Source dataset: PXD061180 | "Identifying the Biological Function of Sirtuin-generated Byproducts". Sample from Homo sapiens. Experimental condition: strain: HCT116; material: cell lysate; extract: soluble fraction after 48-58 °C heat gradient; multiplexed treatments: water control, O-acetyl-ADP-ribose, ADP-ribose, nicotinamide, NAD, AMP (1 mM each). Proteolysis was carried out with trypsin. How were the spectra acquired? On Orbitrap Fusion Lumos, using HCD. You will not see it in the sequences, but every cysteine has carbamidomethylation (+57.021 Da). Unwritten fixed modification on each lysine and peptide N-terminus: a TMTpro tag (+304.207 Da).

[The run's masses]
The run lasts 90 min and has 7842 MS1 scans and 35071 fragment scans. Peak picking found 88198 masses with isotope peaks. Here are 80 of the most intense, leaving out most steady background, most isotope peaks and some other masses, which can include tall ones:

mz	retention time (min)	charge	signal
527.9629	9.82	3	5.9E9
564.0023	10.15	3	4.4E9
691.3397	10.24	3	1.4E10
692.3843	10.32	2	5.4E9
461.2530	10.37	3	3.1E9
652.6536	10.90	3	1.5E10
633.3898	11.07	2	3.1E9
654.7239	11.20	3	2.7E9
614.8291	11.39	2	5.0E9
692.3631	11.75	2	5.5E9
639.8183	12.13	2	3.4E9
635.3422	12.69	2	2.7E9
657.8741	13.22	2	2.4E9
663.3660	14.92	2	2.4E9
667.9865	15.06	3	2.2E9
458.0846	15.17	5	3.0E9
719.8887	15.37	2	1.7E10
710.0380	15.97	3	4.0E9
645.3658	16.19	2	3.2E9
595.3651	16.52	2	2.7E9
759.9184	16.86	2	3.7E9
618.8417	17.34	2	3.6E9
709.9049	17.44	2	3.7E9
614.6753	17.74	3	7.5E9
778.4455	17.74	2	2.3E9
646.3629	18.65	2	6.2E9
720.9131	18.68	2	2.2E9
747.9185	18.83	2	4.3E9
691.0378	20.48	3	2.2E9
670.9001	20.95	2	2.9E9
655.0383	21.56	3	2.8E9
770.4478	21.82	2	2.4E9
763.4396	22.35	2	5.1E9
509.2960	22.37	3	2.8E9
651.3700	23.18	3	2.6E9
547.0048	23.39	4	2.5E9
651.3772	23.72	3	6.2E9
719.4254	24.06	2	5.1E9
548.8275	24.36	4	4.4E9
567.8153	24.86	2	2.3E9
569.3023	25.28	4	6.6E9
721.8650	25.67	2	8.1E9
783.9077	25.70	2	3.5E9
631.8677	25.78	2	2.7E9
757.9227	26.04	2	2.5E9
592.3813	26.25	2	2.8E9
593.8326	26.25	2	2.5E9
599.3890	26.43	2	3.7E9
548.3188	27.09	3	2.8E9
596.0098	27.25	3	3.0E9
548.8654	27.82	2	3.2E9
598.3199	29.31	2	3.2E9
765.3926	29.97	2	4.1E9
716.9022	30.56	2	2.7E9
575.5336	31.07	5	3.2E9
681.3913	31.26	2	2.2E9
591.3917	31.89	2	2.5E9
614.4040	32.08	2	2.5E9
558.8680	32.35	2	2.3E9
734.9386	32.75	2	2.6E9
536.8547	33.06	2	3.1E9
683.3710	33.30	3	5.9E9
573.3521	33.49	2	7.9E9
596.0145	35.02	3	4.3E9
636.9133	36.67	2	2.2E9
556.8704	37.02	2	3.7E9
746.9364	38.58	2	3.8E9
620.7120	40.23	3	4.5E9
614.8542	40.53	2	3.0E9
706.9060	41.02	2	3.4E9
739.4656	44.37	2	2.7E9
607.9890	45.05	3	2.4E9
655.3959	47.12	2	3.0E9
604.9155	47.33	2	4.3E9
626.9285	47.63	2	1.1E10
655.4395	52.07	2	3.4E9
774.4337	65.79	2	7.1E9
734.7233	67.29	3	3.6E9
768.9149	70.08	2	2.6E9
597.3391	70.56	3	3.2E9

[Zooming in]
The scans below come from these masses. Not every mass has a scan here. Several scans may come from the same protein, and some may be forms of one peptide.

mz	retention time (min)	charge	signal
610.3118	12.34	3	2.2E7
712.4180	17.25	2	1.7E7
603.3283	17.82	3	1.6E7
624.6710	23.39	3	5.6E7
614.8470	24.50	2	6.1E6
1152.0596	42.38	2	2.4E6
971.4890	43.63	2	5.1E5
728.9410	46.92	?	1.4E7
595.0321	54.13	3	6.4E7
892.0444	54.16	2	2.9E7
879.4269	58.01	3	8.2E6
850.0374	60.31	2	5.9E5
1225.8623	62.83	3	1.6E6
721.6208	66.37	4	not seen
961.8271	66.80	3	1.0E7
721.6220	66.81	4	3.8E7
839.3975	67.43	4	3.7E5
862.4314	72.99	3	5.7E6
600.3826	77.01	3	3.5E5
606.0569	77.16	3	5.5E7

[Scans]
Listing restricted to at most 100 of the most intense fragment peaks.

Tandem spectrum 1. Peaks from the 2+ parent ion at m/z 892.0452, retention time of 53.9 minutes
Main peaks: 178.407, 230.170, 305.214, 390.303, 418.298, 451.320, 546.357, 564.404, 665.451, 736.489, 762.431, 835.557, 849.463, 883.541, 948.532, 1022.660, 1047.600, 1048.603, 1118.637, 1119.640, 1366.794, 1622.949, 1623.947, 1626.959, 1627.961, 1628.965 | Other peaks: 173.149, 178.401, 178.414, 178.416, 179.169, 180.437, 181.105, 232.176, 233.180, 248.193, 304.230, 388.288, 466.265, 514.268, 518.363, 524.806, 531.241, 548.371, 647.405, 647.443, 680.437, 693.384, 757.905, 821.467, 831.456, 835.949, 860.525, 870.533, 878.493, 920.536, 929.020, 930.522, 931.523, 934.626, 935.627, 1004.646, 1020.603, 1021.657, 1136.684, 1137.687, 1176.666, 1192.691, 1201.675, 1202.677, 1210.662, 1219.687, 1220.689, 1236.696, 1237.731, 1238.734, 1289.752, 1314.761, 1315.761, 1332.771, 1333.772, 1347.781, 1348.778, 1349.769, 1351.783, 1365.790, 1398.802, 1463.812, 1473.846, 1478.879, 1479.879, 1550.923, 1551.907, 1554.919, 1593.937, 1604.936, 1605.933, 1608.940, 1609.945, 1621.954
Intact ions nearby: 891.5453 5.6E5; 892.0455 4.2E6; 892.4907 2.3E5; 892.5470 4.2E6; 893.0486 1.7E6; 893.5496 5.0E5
What each peak is: 451.320 y_1 +K | 564.404 y_2 +L | 665.451 y_3 +T | 736.489 y_4 +A | 835.557 y_5 +V | 934.626 y_6 +V | 1021.657 y_7 +S | 1136.684 y_8 +D | 1237.731 y_9 +T | 1365.790 y_10 +Q | 418.298 b_1 +I | 546.357 b_2 +Q | 647.405 b_3 +T | 762.431 b_4 +D | 849.463 b_5 +S | 948.532 b_6 +V | 1047.600 b_7 +V | 1118.637 b_8 +A | 1219.687 b_9 +T | 1332.771 b_10 +L | 647.443 y_3-H2O | 1347.781 y_10-H2O | 831.456 b_5-H2O | 930.522 b_6-H2O | 1201.675 b_9-H2O | 1314.761 b_10-H2O | 390.303 a_1 | 518.363 a_2 | 821.467 a_5 | 920.536 a_6 | 305.214 cleaved tag
Plausible peptides:
#1 IQTDSVVATLK - very high, 99%

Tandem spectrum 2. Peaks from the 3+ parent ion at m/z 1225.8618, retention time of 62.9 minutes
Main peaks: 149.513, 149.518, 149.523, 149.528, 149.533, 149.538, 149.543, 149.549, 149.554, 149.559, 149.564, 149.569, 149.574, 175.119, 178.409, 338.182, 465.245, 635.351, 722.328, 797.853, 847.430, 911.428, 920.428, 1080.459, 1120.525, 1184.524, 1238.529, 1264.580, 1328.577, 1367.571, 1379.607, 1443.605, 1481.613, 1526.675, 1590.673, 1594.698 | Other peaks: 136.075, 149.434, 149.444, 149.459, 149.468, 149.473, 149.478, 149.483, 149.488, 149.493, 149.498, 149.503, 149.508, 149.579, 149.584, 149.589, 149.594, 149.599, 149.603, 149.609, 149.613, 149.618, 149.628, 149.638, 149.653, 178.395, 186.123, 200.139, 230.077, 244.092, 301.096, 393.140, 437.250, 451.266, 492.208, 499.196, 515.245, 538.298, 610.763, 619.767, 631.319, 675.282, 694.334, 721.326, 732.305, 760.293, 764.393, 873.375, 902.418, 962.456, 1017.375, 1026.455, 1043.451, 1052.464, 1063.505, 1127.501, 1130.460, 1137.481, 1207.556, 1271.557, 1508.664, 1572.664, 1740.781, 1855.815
What each peak is: 175.119 y_1 +R | 338.182 y_2 +Y | 451.266 y_3 +L | 538.298 y_4 +S | 635.351 y_5 +P | 764.393 y_6 +E | 911.428 y_7 +M(+15.99) | 1026.455 y_8 +D | 1127.501 y_9 +T | 1184.524 y_10 +G | 1271.557 y_11 +S | 1328.577 y_12 +G | 1443.605 y_13 +D | 1590.673 y_14 +F | 465.245 b_1 +C | 722.328 b_3 +PC | 920.428 b_5 +PT | 1080.459 b_6 +C | 1137.481 b_7 +G | 1238.529 b_8 +T | 1367.571 b_9 +E | 1481.613 b_10 +N | 1594.698 b_11 +I | 847.430 y_7-CH4SO | 962.456 y_8-CH4SO | 1063.505 y_9-CH4SO | 1120.525 y_10-CH4SO | 1207.556 y_11-CH4SO | 1264.580 y_12-CH4SO | 1379.607 y_13-CH4SO | 1526.675 y_14-CH4SO | 1572.664 y_14-H2O | 902.418 b_5-H2O | 437.250 a_1 | 694.334 a_3 | 1052.464 a_6 | 393.140 internal YDN | 492.208 internal YDNV | 136.075 imm Y
Plausible peptides:
#1 CPCPTCGTENIYDNVFDGSGTDM(+15.99)EPSLYR - very high, 99%

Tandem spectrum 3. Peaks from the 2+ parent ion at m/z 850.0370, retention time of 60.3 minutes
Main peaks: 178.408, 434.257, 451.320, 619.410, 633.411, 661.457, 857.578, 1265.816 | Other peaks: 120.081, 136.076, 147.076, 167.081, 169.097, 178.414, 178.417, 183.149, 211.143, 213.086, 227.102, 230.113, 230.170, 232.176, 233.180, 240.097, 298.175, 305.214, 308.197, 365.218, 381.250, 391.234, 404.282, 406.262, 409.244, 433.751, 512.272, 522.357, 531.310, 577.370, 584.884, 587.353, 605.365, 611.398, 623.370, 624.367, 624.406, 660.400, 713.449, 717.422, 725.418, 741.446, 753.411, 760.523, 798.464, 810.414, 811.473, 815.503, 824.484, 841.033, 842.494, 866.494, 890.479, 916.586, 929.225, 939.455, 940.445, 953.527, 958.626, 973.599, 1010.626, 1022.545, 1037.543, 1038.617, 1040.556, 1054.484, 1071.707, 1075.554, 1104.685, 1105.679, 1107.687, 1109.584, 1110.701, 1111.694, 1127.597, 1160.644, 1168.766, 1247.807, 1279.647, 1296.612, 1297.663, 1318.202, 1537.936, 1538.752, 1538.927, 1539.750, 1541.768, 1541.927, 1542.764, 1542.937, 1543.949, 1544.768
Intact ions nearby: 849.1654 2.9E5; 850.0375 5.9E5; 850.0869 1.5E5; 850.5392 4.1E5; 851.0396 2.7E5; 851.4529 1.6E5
What each peak is: 451.320 y_1 +K | 661.457 y_3 +PL | 760.523 y_4 +V | 857.578 y_5 +P | 958.626 y_6 +T | 1071.707 y_7 +L | 1168.766 y_8 +P | 584.884 y_8 2+ | 1265.816 y_9 +P | 633.411 y_9 2+ | 434.257 b_1 +E | 531.310 b_2 +P | 741.446 b_4 +PL | 842.494 b_5 +T | 1038.617 b_7 +PV | 1247.807 y_9-H2O | 624.406 y_9-H2O 2+ | 824.484 b_5-H2O | 406.262 a_1 | 713.449 a_4 | 1010.626 a_7 | 841.033 precursor-H2O 2+ | 183.149 internal PL-CO | 211.143 internal PL | 298.175 internal TPV | 308.197 internal PPL | 409.244 internal PPLT | 605.365 internal PPLTPV | 305.214 cleaved tag
Plausible peptides:
#1 EPPLTPVPLK - very high, 99%

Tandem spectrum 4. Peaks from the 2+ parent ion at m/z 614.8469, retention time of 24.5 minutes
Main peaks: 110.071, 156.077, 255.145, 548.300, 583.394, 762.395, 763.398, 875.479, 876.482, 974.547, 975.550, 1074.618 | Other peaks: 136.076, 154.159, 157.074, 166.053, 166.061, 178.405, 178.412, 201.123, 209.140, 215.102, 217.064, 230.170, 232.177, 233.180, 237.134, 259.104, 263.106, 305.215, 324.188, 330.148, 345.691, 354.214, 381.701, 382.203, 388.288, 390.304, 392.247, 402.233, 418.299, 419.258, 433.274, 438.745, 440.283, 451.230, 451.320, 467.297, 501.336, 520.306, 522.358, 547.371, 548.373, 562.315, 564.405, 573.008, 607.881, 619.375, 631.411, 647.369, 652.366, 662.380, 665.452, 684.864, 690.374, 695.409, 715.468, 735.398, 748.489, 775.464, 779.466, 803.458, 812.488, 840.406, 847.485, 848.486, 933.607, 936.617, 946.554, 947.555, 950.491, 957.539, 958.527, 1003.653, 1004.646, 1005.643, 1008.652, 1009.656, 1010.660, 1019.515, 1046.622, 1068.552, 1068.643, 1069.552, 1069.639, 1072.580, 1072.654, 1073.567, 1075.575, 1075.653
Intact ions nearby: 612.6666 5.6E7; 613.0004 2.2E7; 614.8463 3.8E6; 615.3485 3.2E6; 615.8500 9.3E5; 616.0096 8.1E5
What each peak is: 156.077 y_1 +H | 255.145 y_2 +V | 354.214 y_3 +V | 467.297 y_4 +L | 419.258 b_1 +N | 548.300 b_2 +E | 647.369 b_3 +V | 762.395 b_4 +D | 875.479 b_5 +L | 974.547 b_6 +V | 237.134 y_2-H2O | 520.306 a_2 | 619.375 a_3 | 847.485 a_5 | 946.554 a_6 | 110.071 imm H | 305.215 cleaved tag
Plausible peptides:
#1 NEVDLVVH - very high, 99%

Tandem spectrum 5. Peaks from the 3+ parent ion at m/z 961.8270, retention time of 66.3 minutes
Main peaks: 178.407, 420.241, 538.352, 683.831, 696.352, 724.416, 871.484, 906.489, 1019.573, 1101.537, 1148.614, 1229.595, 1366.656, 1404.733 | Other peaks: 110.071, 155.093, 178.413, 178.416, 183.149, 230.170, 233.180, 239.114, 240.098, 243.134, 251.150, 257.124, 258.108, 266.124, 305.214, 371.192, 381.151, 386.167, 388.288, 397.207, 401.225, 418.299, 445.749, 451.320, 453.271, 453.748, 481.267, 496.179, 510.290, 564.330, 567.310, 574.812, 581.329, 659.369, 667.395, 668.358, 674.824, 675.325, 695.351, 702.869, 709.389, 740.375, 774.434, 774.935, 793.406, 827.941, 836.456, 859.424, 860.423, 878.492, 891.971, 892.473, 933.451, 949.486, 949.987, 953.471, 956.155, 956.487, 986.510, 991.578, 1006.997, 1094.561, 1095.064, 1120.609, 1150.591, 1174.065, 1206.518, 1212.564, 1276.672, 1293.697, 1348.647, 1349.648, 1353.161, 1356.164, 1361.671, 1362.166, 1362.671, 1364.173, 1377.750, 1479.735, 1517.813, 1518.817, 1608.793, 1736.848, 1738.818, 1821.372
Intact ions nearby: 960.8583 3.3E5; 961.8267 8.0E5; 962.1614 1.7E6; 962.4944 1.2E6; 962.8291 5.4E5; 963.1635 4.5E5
What each peak is: 451.320 y_1 +K | 538.352 y_2 +S | 667.395 y_3 +E | 724.416 y_4 +G | 871.484 y_5 +F | 986.510 y_6 +D | 1101.537 y_7 +D | 1229.595 y_8 +Q | 1366.656 y_9 +H | 683.831 y_9 2+ | 1479.735 y_10 +I | 740.375 y_10 2+ | 1094.561 y_16 2+ | 420.241 b_1 +D | 567.310 b_2 +F | 696.352 b_3 +E | 793.406 b_4 +P | 906.489 b_5 +I | 1019.573 b_6 +L | 1148.614 b_7 +E | 1276.672 b_8 +Q | 1404.733 b_9 +Q | 1517.813 b_10 +I | 827.941 b_11 2+ +H | 891.971 b_12 2+ +Q | 949.486 b_13 2+ +D | 1006.997 b_14 2+ +D | 1212.564 y_8-NH3 | 1348.647 y_9-H2O | 674.824 y_9-H2O 2+ | 859.424 y_12-H2O 2+ | 668.358 a_3 | 878.492 a_5 | 991.578 a_6 | 956.155 precursor-NH3 3+ | 240.098 internal EQ-H2O | 243.134 internal LE | 251.150 internal IH | 257.124 internal QQ | 258.108 internal EQ | 266.124 internal HQ | 371.192 internal LEQ | 381.151 internal HQD | 386.167 internal EQQ | 453.271 internal EPIL | 496.179 internal HQDD | 581.329 internal PILEQ | 709.389 internal PILEQQ | 110.071 imm H | 305.214 cleaved tag | 675.325 y_9-H2O 2+ iso1 | 892.473 b_12 2+ iso1 | 949.987 b_13 2+ iso1 | 956.487 precursor-NH3 3+ iso1 | 1095.064 y_16 2+ iso1 | 1349.648 y_9-H2O iso1 | 1518.817 b_10 iso1
Plausible peptides:
#1 DFEPILEQQIHQDDFGESK - very high, 99%

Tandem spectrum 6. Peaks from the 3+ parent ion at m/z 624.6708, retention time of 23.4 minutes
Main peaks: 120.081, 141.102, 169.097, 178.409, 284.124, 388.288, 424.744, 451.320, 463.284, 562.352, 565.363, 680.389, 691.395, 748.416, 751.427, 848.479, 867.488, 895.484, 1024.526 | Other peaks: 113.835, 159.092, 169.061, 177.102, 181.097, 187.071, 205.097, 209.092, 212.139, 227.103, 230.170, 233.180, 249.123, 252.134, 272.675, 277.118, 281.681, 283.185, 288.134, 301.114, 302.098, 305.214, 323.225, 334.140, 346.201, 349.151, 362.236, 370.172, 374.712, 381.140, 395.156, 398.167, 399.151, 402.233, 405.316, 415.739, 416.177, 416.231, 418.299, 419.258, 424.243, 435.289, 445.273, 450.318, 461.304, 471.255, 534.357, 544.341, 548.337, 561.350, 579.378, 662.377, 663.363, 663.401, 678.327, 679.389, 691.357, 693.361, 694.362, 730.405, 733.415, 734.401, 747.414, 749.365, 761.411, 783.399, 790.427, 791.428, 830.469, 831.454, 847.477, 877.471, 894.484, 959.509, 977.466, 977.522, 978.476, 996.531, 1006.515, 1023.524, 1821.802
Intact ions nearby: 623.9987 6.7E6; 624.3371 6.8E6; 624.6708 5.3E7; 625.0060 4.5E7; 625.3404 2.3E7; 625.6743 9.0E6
What each peak is: 451.320 y_1 +K | 565.363 y_2 +N | 283.185 y_2 2+ | 680.389 y_3 +D | 751.427 y_4 +A | 848.479 y_5 +P | 424.744 y_5 2+ | 977.522 y_6 +E | 362.236 b_1 +G | 463.284 b_2 +T | 562.352 b_3 +V | 691.395 b_4 +E | 748.416 b_5 +G | 895.484 b_6 +F | 1024.526 b_7 +E | 548.337 y_2-NH3 | 662.377 y_3-H2O | 663.363 y_3-NH3 | 733.415 y_4-H2O | 734.401 y_4-NH3 | 830.469 y_5-H2O | 831.454 y_5-NH3 | 415.739 y_5-H2O 2+ | 416.231 y_5-NH3 2+ | 959.509 y_6-H2O | 445.273 b_2-H2O | 544.341 b_3-H2O | 730.405 b_5-H2O | 877.471 b_6-H2O | 1006.515 b_7-H2O | 435.289 a_2 | 534.357 a_3 | 663.401 a_4 | 867.488 a_6 | 996.531 a_7 | 141.102 internal PA-CO | 169.061 internal EG-H2O | 169.097 internal PA | 177.102 internal GF-CO | 187.071 internal EG | 205.097 internal GF | 209.092 internal EP-H2O | 227.103 internal EP | 249.123 internal FE-CO | 277.118 internal FE | 284.124 internal PAD | 301.114 internal ADN | 334.140 internal EGF | 398.167 internal PADN | 120.081 imm F | 305.214 cleaved tag
Plausible peptides:
#1 GTVEGFEPADNK - very high, 99%

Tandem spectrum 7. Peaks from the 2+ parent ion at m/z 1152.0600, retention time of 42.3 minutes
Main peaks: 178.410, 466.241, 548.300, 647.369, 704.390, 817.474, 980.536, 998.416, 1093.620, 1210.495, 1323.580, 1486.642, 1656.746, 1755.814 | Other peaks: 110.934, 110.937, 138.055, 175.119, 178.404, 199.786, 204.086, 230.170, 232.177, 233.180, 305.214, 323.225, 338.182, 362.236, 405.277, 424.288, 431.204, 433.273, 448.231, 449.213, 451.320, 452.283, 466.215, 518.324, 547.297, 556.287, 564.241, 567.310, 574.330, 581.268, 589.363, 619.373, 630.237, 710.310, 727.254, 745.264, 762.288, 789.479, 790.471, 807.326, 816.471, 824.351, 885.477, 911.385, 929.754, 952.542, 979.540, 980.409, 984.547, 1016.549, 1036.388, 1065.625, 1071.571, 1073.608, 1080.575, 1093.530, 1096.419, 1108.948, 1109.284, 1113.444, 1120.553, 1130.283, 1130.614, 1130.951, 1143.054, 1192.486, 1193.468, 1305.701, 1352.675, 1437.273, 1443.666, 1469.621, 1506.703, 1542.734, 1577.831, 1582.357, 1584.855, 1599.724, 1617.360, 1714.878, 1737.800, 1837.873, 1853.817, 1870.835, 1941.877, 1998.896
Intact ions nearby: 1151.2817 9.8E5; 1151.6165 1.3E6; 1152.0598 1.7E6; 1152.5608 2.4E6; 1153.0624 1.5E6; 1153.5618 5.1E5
What each peak is: 175.119 y_1 +R | 338.182 y_2 +Y | 466.241 y_3 +Q | 581.268 y_4 +D | 710.310 y_5 +E | 824.351 y_6 +N | 911.385 y_7 +S | 998.416 y_8 +S | 1113.444 y_9 +D | 1210.495 y_10 +P | 1323.580 y_11 +I | 1486.642 y_12 +Y | 1599.724 y_13 +L | 1656.746 y_14 +G | 1755.814 y_15 +V | 1870.835 y_16 +D | 1941.877 y_17 +A | 362.236 b_1 +G | 433.273 b_2 +A | 548.300 b_3 +D | 647.369 b_4 +V | 704.390 b_5 +G | 817.474 b_6 +L | 980.536 b_7 +Y | 1093.620 b_8 +I | 1305.701 b_10 +PD | 1837.873 b_15 | 448.231 y_3-H2O | 449.213 y_3-NH3 | 564.241 y_4-NH3 | 807.326 y_6-NH3 | 980.409 y_8-H2O | 1096.419 y_9-NH3 | 1192.486 y_10-H2O | 1193.468 y_10-NH3 | 1469.621 y_12-NH3 | 1737.800 y_15-H2O | 1853.817 y_16-NH3 | 405.277 a_2 | 619.373 a_4 | 789.479 a_6 | 952.542 a_7 | 1065.625 a_8 | 1143.054 precursor-H2O 2+ | 630.237 internal PDSSNE | 305.214 cleaved tag
Plausible peptides:
#1 GADVGLYIPDSSNEDQYR - very high, 99%

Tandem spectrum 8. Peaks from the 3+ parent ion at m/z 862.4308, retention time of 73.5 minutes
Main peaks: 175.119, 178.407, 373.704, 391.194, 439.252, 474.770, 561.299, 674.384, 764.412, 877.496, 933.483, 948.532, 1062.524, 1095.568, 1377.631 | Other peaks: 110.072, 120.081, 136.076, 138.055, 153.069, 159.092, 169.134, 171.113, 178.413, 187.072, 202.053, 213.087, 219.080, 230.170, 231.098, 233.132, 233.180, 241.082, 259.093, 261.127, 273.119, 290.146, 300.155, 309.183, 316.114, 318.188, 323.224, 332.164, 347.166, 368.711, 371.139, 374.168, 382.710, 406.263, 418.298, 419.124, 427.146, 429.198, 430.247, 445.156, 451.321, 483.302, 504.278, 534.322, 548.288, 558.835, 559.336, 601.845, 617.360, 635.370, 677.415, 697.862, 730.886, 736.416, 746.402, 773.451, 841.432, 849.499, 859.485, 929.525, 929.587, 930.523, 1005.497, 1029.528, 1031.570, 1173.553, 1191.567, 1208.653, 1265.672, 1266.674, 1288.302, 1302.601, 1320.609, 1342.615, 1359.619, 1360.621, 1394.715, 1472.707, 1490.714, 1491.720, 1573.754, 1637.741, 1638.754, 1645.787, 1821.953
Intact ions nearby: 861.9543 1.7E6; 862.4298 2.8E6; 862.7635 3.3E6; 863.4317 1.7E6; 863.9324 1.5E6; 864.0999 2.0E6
What each peak is: 175.119 y_1 +R | 290.146 y_2 +D | 391.194 y_3 +T | 504.278 y_4 +L | 561.299 y_5 +G | 674.384 y_6 +L | 773.451 y_7 +V | 933.483 y_8 +C | 1062.524 y_9 +E | 1191.567 y_10 +E | 1320.609 y_11 +E | 1377.631 y_12 +G | 1490.714 y_13 +I | 1637.741 y_14 +M(+15.99) | 406.263 b_1 +T | 534.322 b_2 +Q | 635.370 b_3 +T | 764.412 b_4 +E | 877.496 b_5 +L | 948.532 b_6 +A | 1095.568 b_7 +M(+15.99) | 1208.653 b_8 +I | 1265.672 b_9 +G | 1394.715 b_10 +E | 273.119 y_2-NH3 | 374.168 y_3-NH3 | 1173.553 y_10-H2O | 1302.601 y_11-H2O | 1359.619 y_12-H2O | 1472.707 y_13-H2O | 1573.754 y_14-CH4SO | 617.360 b_3-H2O | 746.402 b_4-H2O | 859.485 b_5-H2O | 930.523 b_6-H2O | 1031.570 b_7-CH4SO | 736.416 a_4 | 849.499 a_5 | 171.113 internal IG | 187.072 internal GE | 213.087 internal TE-H2O | 219.080 internal AM(+15.99) | 231.098 internal TE | 233.132 internal M(+15.99)I-CO | 241.082 internal EE-H2O | 259.093 internal EE | 261.127 internal M(+15.99)I | 300.155 internal IGE | 316.114 internal GEE | 332.164 internal LAM(+15.99) | 419.124 internal EEC | 429.198 internal IGEE | 445.156 internal GEEE | 1266.674 b_9 iso1 | 1360.621 y_12-H2O iso1 | 1491.720 y_13 iso1 | 1638.754 y_14 iso1
Plausible peptides:
#1 TQTELAM(+15.99)IGEEECVLGLTDR - very high, 99%

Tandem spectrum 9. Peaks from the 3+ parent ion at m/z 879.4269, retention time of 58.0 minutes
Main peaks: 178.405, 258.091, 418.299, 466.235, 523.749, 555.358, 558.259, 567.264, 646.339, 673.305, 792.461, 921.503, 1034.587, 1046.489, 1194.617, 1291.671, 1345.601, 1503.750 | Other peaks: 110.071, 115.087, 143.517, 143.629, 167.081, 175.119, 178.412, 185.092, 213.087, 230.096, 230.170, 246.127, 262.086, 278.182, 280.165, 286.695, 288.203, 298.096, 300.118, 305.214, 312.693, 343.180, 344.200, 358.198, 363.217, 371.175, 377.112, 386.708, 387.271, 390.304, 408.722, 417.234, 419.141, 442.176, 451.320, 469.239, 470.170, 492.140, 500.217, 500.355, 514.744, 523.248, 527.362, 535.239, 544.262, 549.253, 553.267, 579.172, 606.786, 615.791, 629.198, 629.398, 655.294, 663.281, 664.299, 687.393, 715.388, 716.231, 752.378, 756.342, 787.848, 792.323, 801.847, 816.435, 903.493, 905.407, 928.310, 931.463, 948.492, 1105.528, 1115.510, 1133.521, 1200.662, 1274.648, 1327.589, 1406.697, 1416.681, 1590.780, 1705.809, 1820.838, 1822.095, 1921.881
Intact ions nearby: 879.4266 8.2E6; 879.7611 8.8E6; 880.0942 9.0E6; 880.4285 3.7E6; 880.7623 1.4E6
What each peak is: 175.119 y_1 +R | 288.203 y_2 +L | 387.271 y_3 +V | 500.355 y_4 +L | 629.398 y_5 +E | 792.461 y_6 +Y | 921.503 y_7 +E | 1034.587 y_8 +I | 1194.617 y_9 +C | 1291.671 y_10 +P | 646.339 y_10 2+ | 1406.697 y_11 +D | 1503.750 y_12 +P | 752.378 y_12 2+ | 1590.780 y_13 +S | 1705.809 y_14 +D | 1820.838 y_15 +D | 1921.881 y_16 +T | 418.299 b_1 +I | 555.358 b_2 +H | 278.182 b_2 2+ | 715.388 b_3 +C | 358.198 b_3 2+ | 816.435 b_4 +T | 408.722 b_4 2+ | 931.463 b_5 +D | 466.235 b_5 2+ | 1046.489 b_6 +D | 523.749 b_6 2+ | 1133.521 b_7 +S | 567.264 b_7 2+ | 615.791 b_8 2+ +P | 1345.601 b_9 +D | 673.305 b_9 2+ | 801.847 b_11 2+ +PC | 903.493 y_7-H2O | 1274.648 y_10-NH3 | 514.744 b_6-H2O 2+ | 1115.510 b_7-H2O | 558.259 b_7-H2O 2+ | 606.786 b_8-H2O 2+ | 1327.589 b_9-H2O | 664.299 b_9-H2O 2+ | 390.304 a_1 | 527.362 a_2 | 687.393 a_3 | 1105.528 a_7 | 167.081 internal SP-H2O | 185.092 internal SP | 213.087 internal PD | 230.096 internal PC-CO | 258.091 internal PC | 262.086 internal CT | 298.096 internal HC | 300.118 internal DSP | 371.175 internal PCI | 377.112 internal CTD | 419.141 internal TDDS | 470.170 internal PDPC | 492.140 internal CTDD | 500.217 internal PCIE | 535.239 internal IEYE | 663.281 internal PCIEY | 792.323 internal PCIEYE | 110.071 imm H | 305.214 cleaved tag
Plausible peptides:
#1 IHCTDDSPDPCIEYELVLR - very high, 99%

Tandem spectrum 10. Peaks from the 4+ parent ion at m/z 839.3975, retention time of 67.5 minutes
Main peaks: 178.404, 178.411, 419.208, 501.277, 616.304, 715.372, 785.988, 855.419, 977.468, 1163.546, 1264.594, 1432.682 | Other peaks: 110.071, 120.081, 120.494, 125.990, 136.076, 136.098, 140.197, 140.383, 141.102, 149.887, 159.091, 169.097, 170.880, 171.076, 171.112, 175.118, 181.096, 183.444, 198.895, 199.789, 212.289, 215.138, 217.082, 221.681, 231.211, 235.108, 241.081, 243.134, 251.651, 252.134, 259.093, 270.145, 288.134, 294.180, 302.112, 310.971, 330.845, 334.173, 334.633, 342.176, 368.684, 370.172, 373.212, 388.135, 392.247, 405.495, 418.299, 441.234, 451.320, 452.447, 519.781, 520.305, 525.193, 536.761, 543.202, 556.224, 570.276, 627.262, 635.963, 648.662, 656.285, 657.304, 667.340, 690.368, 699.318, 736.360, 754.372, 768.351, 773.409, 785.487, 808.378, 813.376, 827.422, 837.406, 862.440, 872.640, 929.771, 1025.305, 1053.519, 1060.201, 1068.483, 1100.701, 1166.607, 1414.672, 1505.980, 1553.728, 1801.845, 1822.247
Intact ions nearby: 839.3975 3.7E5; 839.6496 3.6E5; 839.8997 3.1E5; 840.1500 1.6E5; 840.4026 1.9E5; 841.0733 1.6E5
What each peak is: 175.118 y_1 +R | 501.277 y_4 +PTQ | 616.304 y_5 +D | 715.372 y_6 +V | 862.440 y_7 +F | 977.468 y_8 +D | 1163.546 y_9 +W | 1264.594 y_10 +T | 1432.682 y_12 +PA | 1801.845 y_16 | 392.247 b_1 +S | 520.305 b_2 +Q | 667.340 b_3 +M(+15.99) | 754.372 b_4 +S | 855.419 b_5 +T | 1053.519 b_7 +PT | 1166.607 b_8 +L | 1553.728 b_11 +EEE | 1414.672 y_12-H2O | 808.378 y_14-H2O 2+ | 736.360 b_4-H2O | 837.406 b_5-H2O | 827.422 a_5 | 141.102 internal PA-CO | 169.097 internal PA | 215.138 internal TL | 241.081 internal EE-H2O | 243.134 internal LE | 252.134 internal PAT-H2O | 259.093 internal EE | 270.145 internal PAT | 288.134 internal TW | 302.112 internal WD | 370.172 internal PASN | 388.135 internal EEE | 441.234 internal PTLE | 570.276 internal PTLEE | 699.318 internal PTLEEE | 120.081 imm F | 159.091 imm W
Plausible peptides:
#1 SQM(+15.99)STPTLEEEPASNPATWDFVDPTQR - very high, 99%

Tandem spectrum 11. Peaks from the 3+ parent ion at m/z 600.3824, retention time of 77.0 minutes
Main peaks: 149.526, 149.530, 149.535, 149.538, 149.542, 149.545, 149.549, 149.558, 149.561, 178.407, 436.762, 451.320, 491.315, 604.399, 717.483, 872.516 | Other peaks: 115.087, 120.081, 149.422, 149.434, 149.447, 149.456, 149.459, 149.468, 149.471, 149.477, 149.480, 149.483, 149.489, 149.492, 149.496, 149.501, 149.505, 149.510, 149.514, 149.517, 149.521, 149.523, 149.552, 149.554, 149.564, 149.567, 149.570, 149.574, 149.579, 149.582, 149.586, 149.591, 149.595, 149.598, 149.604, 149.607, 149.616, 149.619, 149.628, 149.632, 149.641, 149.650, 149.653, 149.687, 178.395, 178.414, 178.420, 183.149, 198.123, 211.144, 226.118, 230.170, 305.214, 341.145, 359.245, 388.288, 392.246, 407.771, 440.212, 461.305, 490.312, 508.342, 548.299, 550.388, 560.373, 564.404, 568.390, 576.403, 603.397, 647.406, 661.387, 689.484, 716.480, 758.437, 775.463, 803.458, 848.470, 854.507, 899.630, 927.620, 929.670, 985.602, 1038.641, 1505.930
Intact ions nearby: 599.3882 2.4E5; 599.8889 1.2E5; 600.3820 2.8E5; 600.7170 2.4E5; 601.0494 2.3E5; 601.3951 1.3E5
What each peak is: 451.320 y_1 +K | 550.388 y_2 +V | 647.406 y_3 +N(-17.03) | 775.463 y_4 +Q | 872.516 y_5 +P | 436.762 y_5 2+ | 985.602 y_6 +L | 392.246 b_1 +S | 491.315 b_2 +V | 604.399 b_3 +I | 717.483 b_4 +L | 927.620 b_6 +PL | 758.437 y_4-NH3 | 576.403 a_3 | 689.484 a_4 | 899.630 a_6 | 305.214 cleaved tag
Plausible peptides:
#1 SVILPLPQN(-17.03)VK - moderate, 65%
#2 SVILPLPQ(-17.03)NVK - very low, 10%

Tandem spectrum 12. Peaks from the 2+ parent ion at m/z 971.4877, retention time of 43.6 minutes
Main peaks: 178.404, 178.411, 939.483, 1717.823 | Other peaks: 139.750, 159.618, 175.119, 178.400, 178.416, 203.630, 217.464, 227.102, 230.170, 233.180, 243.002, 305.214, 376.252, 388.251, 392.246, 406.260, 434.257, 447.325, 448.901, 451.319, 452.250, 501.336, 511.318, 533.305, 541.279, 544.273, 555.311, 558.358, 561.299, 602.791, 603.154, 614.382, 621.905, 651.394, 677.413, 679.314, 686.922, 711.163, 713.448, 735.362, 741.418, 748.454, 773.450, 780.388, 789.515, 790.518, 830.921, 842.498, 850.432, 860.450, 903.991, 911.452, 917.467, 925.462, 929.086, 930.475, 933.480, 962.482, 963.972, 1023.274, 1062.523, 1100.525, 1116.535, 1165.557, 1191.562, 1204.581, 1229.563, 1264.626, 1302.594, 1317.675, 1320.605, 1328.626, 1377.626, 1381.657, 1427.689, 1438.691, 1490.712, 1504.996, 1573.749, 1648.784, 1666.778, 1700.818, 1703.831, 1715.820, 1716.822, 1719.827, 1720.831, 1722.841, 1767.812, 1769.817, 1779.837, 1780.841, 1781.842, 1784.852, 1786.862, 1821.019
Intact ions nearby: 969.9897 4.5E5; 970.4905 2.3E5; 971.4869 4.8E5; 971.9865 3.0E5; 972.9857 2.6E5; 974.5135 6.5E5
Against scan 8, the neutral mass is about 643.31 Da lighter. Recurring here: that scan's y_5, y_7, y_8, y_9, y_10, y_11, y_12 and y_13. Moved by the same mass: that scan's b_7 to 452.250 (b_1 here).
What each peak is: 175.119 y_1 +R | 561.299 y_5 | 773.450 y_7 +VL | 933.480 y_8 +C | 1062.523 y_9 +E | 1191.562 y_10 +E | 1320.605 y_11 +E | 1377.626 y_12 +G | 1490.712 y_13 +I | 452.250 b_1 +M(+15.99) | 1381.657 b_9 | 1438.691 b_10 +G | 544.273 y_5-NH3 | 1302.594 y_11-H2O | 501.336 b_2-CH4SO | 558.358 b_3-CH4SO | 1204.581 b_8-CH4SO | 939.483 precursor-CH4SO 2+ | 962.482 precursor-H2O 2+ | 305.214 cleaved tag
Plausible peptides:
#1 M(+15.99)IGEEECVLGLTDR - high, 90%

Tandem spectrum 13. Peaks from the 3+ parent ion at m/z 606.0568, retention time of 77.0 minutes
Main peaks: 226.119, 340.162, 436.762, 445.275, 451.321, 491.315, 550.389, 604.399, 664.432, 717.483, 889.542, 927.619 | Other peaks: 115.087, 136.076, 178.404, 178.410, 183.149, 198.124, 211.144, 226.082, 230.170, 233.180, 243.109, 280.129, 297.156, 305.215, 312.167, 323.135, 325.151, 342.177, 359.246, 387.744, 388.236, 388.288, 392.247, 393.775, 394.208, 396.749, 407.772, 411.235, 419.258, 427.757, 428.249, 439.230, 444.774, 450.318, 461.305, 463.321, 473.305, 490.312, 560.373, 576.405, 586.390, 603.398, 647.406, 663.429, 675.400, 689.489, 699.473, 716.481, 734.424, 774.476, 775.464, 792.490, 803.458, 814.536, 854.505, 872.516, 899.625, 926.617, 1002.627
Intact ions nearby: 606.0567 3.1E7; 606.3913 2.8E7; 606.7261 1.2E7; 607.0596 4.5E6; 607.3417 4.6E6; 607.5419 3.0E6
What each peak is: 451.321 y_1 +K | 550.389 y_2 +V | 664.432 y_3 +N | 792.490 y_4 +Q | 396.749 y_4 2+ | 889.542 y_5 +P | 445.275 y_5 2+ | 1002.627 y_6 +L | 663.429 y_9 2+ +ILP | 392.247 b_1 +S | 491.315 b_2 +V | 604.399 b_3 +I | 717.483 b_4 +L | 814.536 b_5 +P | 927.619 b_6 +L | 647.406 y_3-NH3 | 774.476 y_4-H2O | 775.464 y_4-NH3 | 388.236 y_4-NH3 2+ | 872.516 y_5-NH3 | 436.762 y_5-NH3 2+ | 473.305 b_2-H2O | 586.390 b_3-H2O | 699.473 b_4-H2O | 463.321 a_2 | 576.405 a_3 | 689.489 a_4 | 899.625 a_6 | 183.149 internal LP-CO | 198.124 internal PQ-CO | 211.144 internal LP | 226.119 internal PQ | 243.109 internal QN | 340.162 internal PQN | 342.177 internal QNV | 439.230 internal PQNV | 305.215 cleaved tag
Plausible peptides:
#1 SVILPLPQNVK - very high, 99%

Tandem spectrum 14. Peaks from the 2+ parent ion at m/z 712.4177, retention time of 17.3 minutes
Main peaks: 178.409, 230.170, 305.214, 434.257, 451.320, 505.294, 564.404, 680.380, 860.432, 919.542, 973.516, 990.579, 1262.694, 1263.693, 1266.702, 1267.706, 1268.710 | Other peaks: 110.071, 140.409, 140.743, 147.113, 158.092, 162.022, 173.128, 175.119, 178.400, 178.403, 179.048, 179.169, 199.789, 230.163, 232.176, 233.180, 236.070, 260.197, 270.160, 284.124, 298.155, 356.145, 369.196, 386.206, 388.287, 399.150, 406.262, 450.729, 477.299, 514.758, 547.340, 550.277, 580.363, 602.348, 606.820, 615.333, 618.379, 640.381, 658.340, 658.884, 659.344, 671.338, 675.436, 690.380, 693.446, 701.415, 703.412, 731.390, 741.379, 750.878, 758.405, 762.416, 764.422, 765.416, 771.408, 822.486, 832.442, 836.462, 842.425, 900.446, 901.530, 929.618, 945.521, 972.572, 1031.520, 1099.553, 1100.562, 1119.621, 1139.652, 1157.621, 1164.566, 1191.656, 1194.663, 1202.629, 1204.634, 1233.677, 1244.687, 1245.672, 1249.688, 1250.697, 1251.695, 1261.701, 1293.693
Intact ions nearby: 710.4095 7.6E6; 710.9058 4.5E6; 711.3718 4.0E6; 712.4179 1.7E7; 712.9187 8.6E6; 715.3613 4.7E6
What each peak is: 451.320 y_1 +K | 564.404 y_2 +L | 693.446 y_3 +E | 822.486 y_4 +E | 919.542 y_5 +P | 990.579 y_6 +A | 434.257 b_1 +E | 505.294 b_2 +A | 602.348 b_3 +P | 731.390 b_4 +E | 860.432 b_5 +E | 973.516 b_6 +L | 675.436 y_3-H2O | 901.530 y_5-H2O | 972.572 y_6-H2O | 842.425 b_5-H2O | 406.262 a_1 | 477.299 a_2 | 832.442 a_5 | 945.521 a_6 | 703.412 precursor-H2O 2+ | 356.145 internal PEE | 305.214 cleaved tag
Plausible peptides:
#1 EAPEELK - very high, 99%

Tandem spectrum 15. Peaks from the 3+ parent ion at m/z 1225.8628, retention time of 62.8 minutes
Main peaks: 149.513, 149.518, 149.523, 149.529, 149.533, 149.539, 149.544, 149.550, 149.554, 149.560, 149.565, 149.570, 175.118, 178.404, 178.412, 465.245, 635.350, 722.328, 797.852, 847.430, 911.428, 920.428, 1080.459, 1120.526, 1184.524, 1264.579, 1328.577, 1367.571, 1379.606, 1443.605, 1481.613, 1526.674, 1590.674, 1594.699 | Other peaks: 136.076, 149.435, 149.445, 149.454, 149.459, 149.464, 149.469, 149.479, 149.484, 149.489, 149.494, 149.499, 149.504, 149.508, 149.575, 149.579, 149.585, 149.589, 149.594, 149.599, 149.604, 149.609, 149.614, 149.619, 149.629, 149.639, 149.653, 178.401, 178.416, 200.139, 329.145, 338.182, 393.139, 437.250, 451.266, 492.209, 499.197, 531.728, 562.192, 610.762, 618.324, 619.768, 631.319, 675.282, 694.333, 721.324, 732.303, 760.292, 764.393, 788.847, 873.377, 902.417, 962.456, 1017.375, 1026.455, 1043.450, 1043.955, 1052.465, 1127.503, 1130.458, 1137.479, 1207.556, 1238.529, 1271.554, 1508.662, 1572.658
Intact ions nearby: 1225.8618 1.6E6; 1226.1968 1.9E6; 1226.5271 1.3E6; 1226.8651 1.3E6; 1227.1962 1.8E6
The same precursor as scan 2 and at about the same time. Shared peaks include scan 2's y_7, y_8, y_9, y_10, y_11, y_12, y_13 and y_14.
What each peak is: 175.118 y_1 +R | 338.182 y_2 +Y | 451.266 y_3 +L | 635.350 y_5 +PS | 764.393 y_6 +E | 911.428 y_7 +M(+15.99) | 1026.455 y_8 +D | 1127.503 y_9 +T | 1184.524 y_10 +G | 1271.554 y_11 +S | 1328.577 y_12 +G | 1443.605 y_13 +D | 1590.674 y_14 +F | 465.245 b_1 +C | 722.328 b_3 +PC | 920.428 b_5 +PT | 1080.459 b_6 +C | 1137.479 b_7 +G | 1238.529 b_8 +T | 1367.571 b_9 +E | 1481.613 b_10 +N | 1594.699 b_11 +I | 618.324 y_5-NH3 | 847.430 y_7-CH4SO | 962.456 y_8-CH4SO | 1120.526 y_10-CH4SO | 1207.556 y_11-CH4SO | 1264.579 y_12-CH4SO | 1379.606 y_13-CH4SO | 1526.674 y_14-CH4SO | 1572.658 y_14-H2O | 902.417 b_5-H2O | 437.250 a_1 | 694.333 a_3 | 1052.465 a_6 | 329.145 internal DNV | 393.139 internal YDN | 492.209 internal YDNV | 136.076 imm Y
Plausible peptides:
#1 CPCPTCGTENIYDNVFDGSGTDM(+15.99)EPSLYR - very high, 99%

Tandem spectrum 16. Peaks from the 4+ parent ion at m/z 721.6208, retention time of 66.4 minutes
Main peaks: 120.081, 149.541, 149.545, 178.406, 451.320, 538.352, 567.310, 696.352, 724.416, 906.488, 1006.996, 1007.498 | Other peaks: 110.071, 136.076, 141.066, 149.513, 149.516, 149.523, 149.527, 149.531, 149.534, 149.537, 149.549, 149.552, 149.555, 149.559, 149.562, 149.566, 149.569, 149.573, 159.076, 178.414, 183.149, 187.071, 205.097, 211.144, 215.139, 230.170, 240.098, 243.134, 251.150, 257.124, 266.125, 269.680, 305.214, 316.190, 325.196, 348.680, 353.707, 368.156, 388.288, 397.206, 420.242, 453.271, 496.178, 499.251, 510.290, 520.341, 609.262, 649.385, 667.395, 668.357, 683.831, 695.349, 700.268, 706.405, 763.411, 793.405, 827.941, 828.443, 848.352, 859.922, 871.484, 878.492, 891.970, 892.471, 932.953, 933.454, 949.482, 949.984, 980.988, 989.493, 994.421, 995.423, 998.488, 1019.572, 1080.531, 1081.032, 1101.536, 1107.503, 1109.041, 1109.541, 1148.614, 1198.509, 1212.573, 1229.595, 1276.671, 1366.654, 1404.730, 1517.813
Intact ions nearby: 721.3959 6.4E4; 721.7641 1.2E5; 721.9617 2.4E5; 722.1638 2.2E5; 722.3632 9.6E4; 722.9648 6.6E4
The same neutral mass as scan 5, in a different charge state and at about the same time. Shared peaks include scan 5's y_2, y_3, y_4, y_5, y_7, y_8, y_9 and y_9 2+.
What each peak is: 451.320 y_1 +K | 538.352 y_2 +S | 269.680 y_2 2+ | 667.395 y_3 +E | 724.416 y_4 +G | 871.484 y_5 +F | 1101.536 y_7 +DD | 1229.595 y_8 +Q | 1366.654 y_9 +H | 683.831 y_9 2+ | 932.953 y_13 2+ | 989.493 y_14 2+ +L | 420.242 b_1 +D | 567.310 b_2 +F | 696.352 b_3 +E | 793.405 b_4 +P | 906.488 b_5 +I | 1019.572 b_6 +L | 1148.614 b_7 +E | 1276.671 b_8 +Q | 1404.730 b_9 +Q | 1517.813 b_10 +I | 827.941 b_11 2+ +H | 891.970 b_12 2+ +Q | 949.482 b_13 2+ +D | 1006.996 b_14 2+ +D | 1080.531 b_15 2+ +F | 1109.041 b_16 2+ +G | 520.341 y_2-H2O | 649.385 y_3-H2O | 325.196 y_3-H2O 2+ | 706.405 y_4-H2O | 353.707 y_4-H2O 2+ | 1212.573 y_8-NH3 | 859.922 y_12-NH3 2+ | 980.988 y_14-NH3 2+ | 998.488 b_14-NH3 2+ | 668.357 a_3 | 878.492 a_5 | 159.076 internal GE-CO | 183.149 internal PI-CO | 187.071 internal GE | 205.097 internal FG | 211.144 internal PI | 215.139 internal LE-CO | 243.134 internal LE | 251.150 internal IH | 257.124 internal QQ | 266.125 internal HQ | 453.271 internal EPIL | 496.178 internal HQDD | 499.251 internal LEQQ | 110.071 imm H | 120.081 imm F | 305.214 cleaved tag | 828.443 b_11 2+ iso1 | 892.471 b_12 2+ iso1 | 933.454 y_13 2+ iso1 | 949.984 b_13 2+ iso1 | 1007.498 b_14 2+ iso1 | 1081.032 b_15 2+ iso1
Plausible peptides:
#1 DFEPILEQQIHQDDFGESK - very high, 99%

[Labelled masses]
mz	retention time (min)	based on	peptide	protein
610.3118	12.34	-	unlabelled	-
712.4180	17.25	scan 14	EAPEELK	MED13L
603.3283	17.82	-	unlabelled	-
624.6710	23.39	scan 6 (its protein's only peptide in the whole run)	GTVEGFEPADNK	SRP14 (rests on one peptide)
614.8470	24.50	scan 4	NEVDLVVH	HMBS
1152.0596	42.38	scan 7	GADVGLYIPDSSNEDQYR	MED13L
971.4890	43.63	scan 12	M(+15.99)IGEEECVLGLTDR	ELP1
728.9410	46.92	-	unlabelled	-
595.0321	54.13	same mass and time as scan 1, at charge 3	IQTDSVVATLK	HMBS
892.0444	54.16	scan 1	IQTDSVVATLK	HMBS
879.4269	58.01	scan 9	IHCTDDSPDPCIEYELVLR	CDC123
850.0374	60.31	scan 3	EPPLTPVPLK	POLA1
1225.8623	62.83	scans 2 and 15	CPCPTCGTENIYDNVFDGSGTDM(+15.99)EPSLYR	POLA1
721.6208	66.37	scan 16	DFEPILEQQIHQDDFGESK	ELP1
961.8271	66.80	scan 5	DFEPILEQQIHQDDFGESK	ELP1
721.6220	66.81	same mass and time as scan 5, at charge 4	DFEPILEQQIHQDDFGESK	ELP1
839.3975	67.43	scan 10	SQM(+15.99)STPTLEEEPASNPATWDFVDPTQR	MED13L
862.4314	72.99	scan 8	TQTELAM(+15.99)IGEEECVLGLTDR	ELP1
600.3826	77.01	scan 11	SVILPLPQN(-17.03)VK (uncertain)	CDC123, if the peptide is right
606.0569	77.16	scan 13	SVILPLPQNVK	CDC123

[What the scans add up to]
- Scans 1 and 4: 2 peptides of Porphobilinogen deaminase (HMBS, P08397). These scans cover residues 33-43 and 88-95 of its 361 residues.
- Scans 2, 3 and 15: 2 peptides of DNA polymerase alpha catalytic subunit (POLA1, P09884). These scans cover residues 215-224 and 1281-1309 of its 1462 residues.
- Scans 5, 8, 12 and 16: 3 peptides of Elongator complex protein 1 (ELP1, O95163). These scans cover residues 139-157 and 608-627 of its 1332 residues.
- Scans 7, 10 and 14: 3 peptides of Mediator of RNA polymerase II transcription subunit 13-like (MED13L, Q71F56). These scans cover residues 394-420, 1142-1159 and 2085-2091 of its 2210 residues.
- Scans 9 and 13: 2 peptides of Translation initiation factor eIF2 assembly protein (CDC123, O75794). These scans cover residues 25-35 and 149-167 of its 336 residues. Scan 11 may belong here too.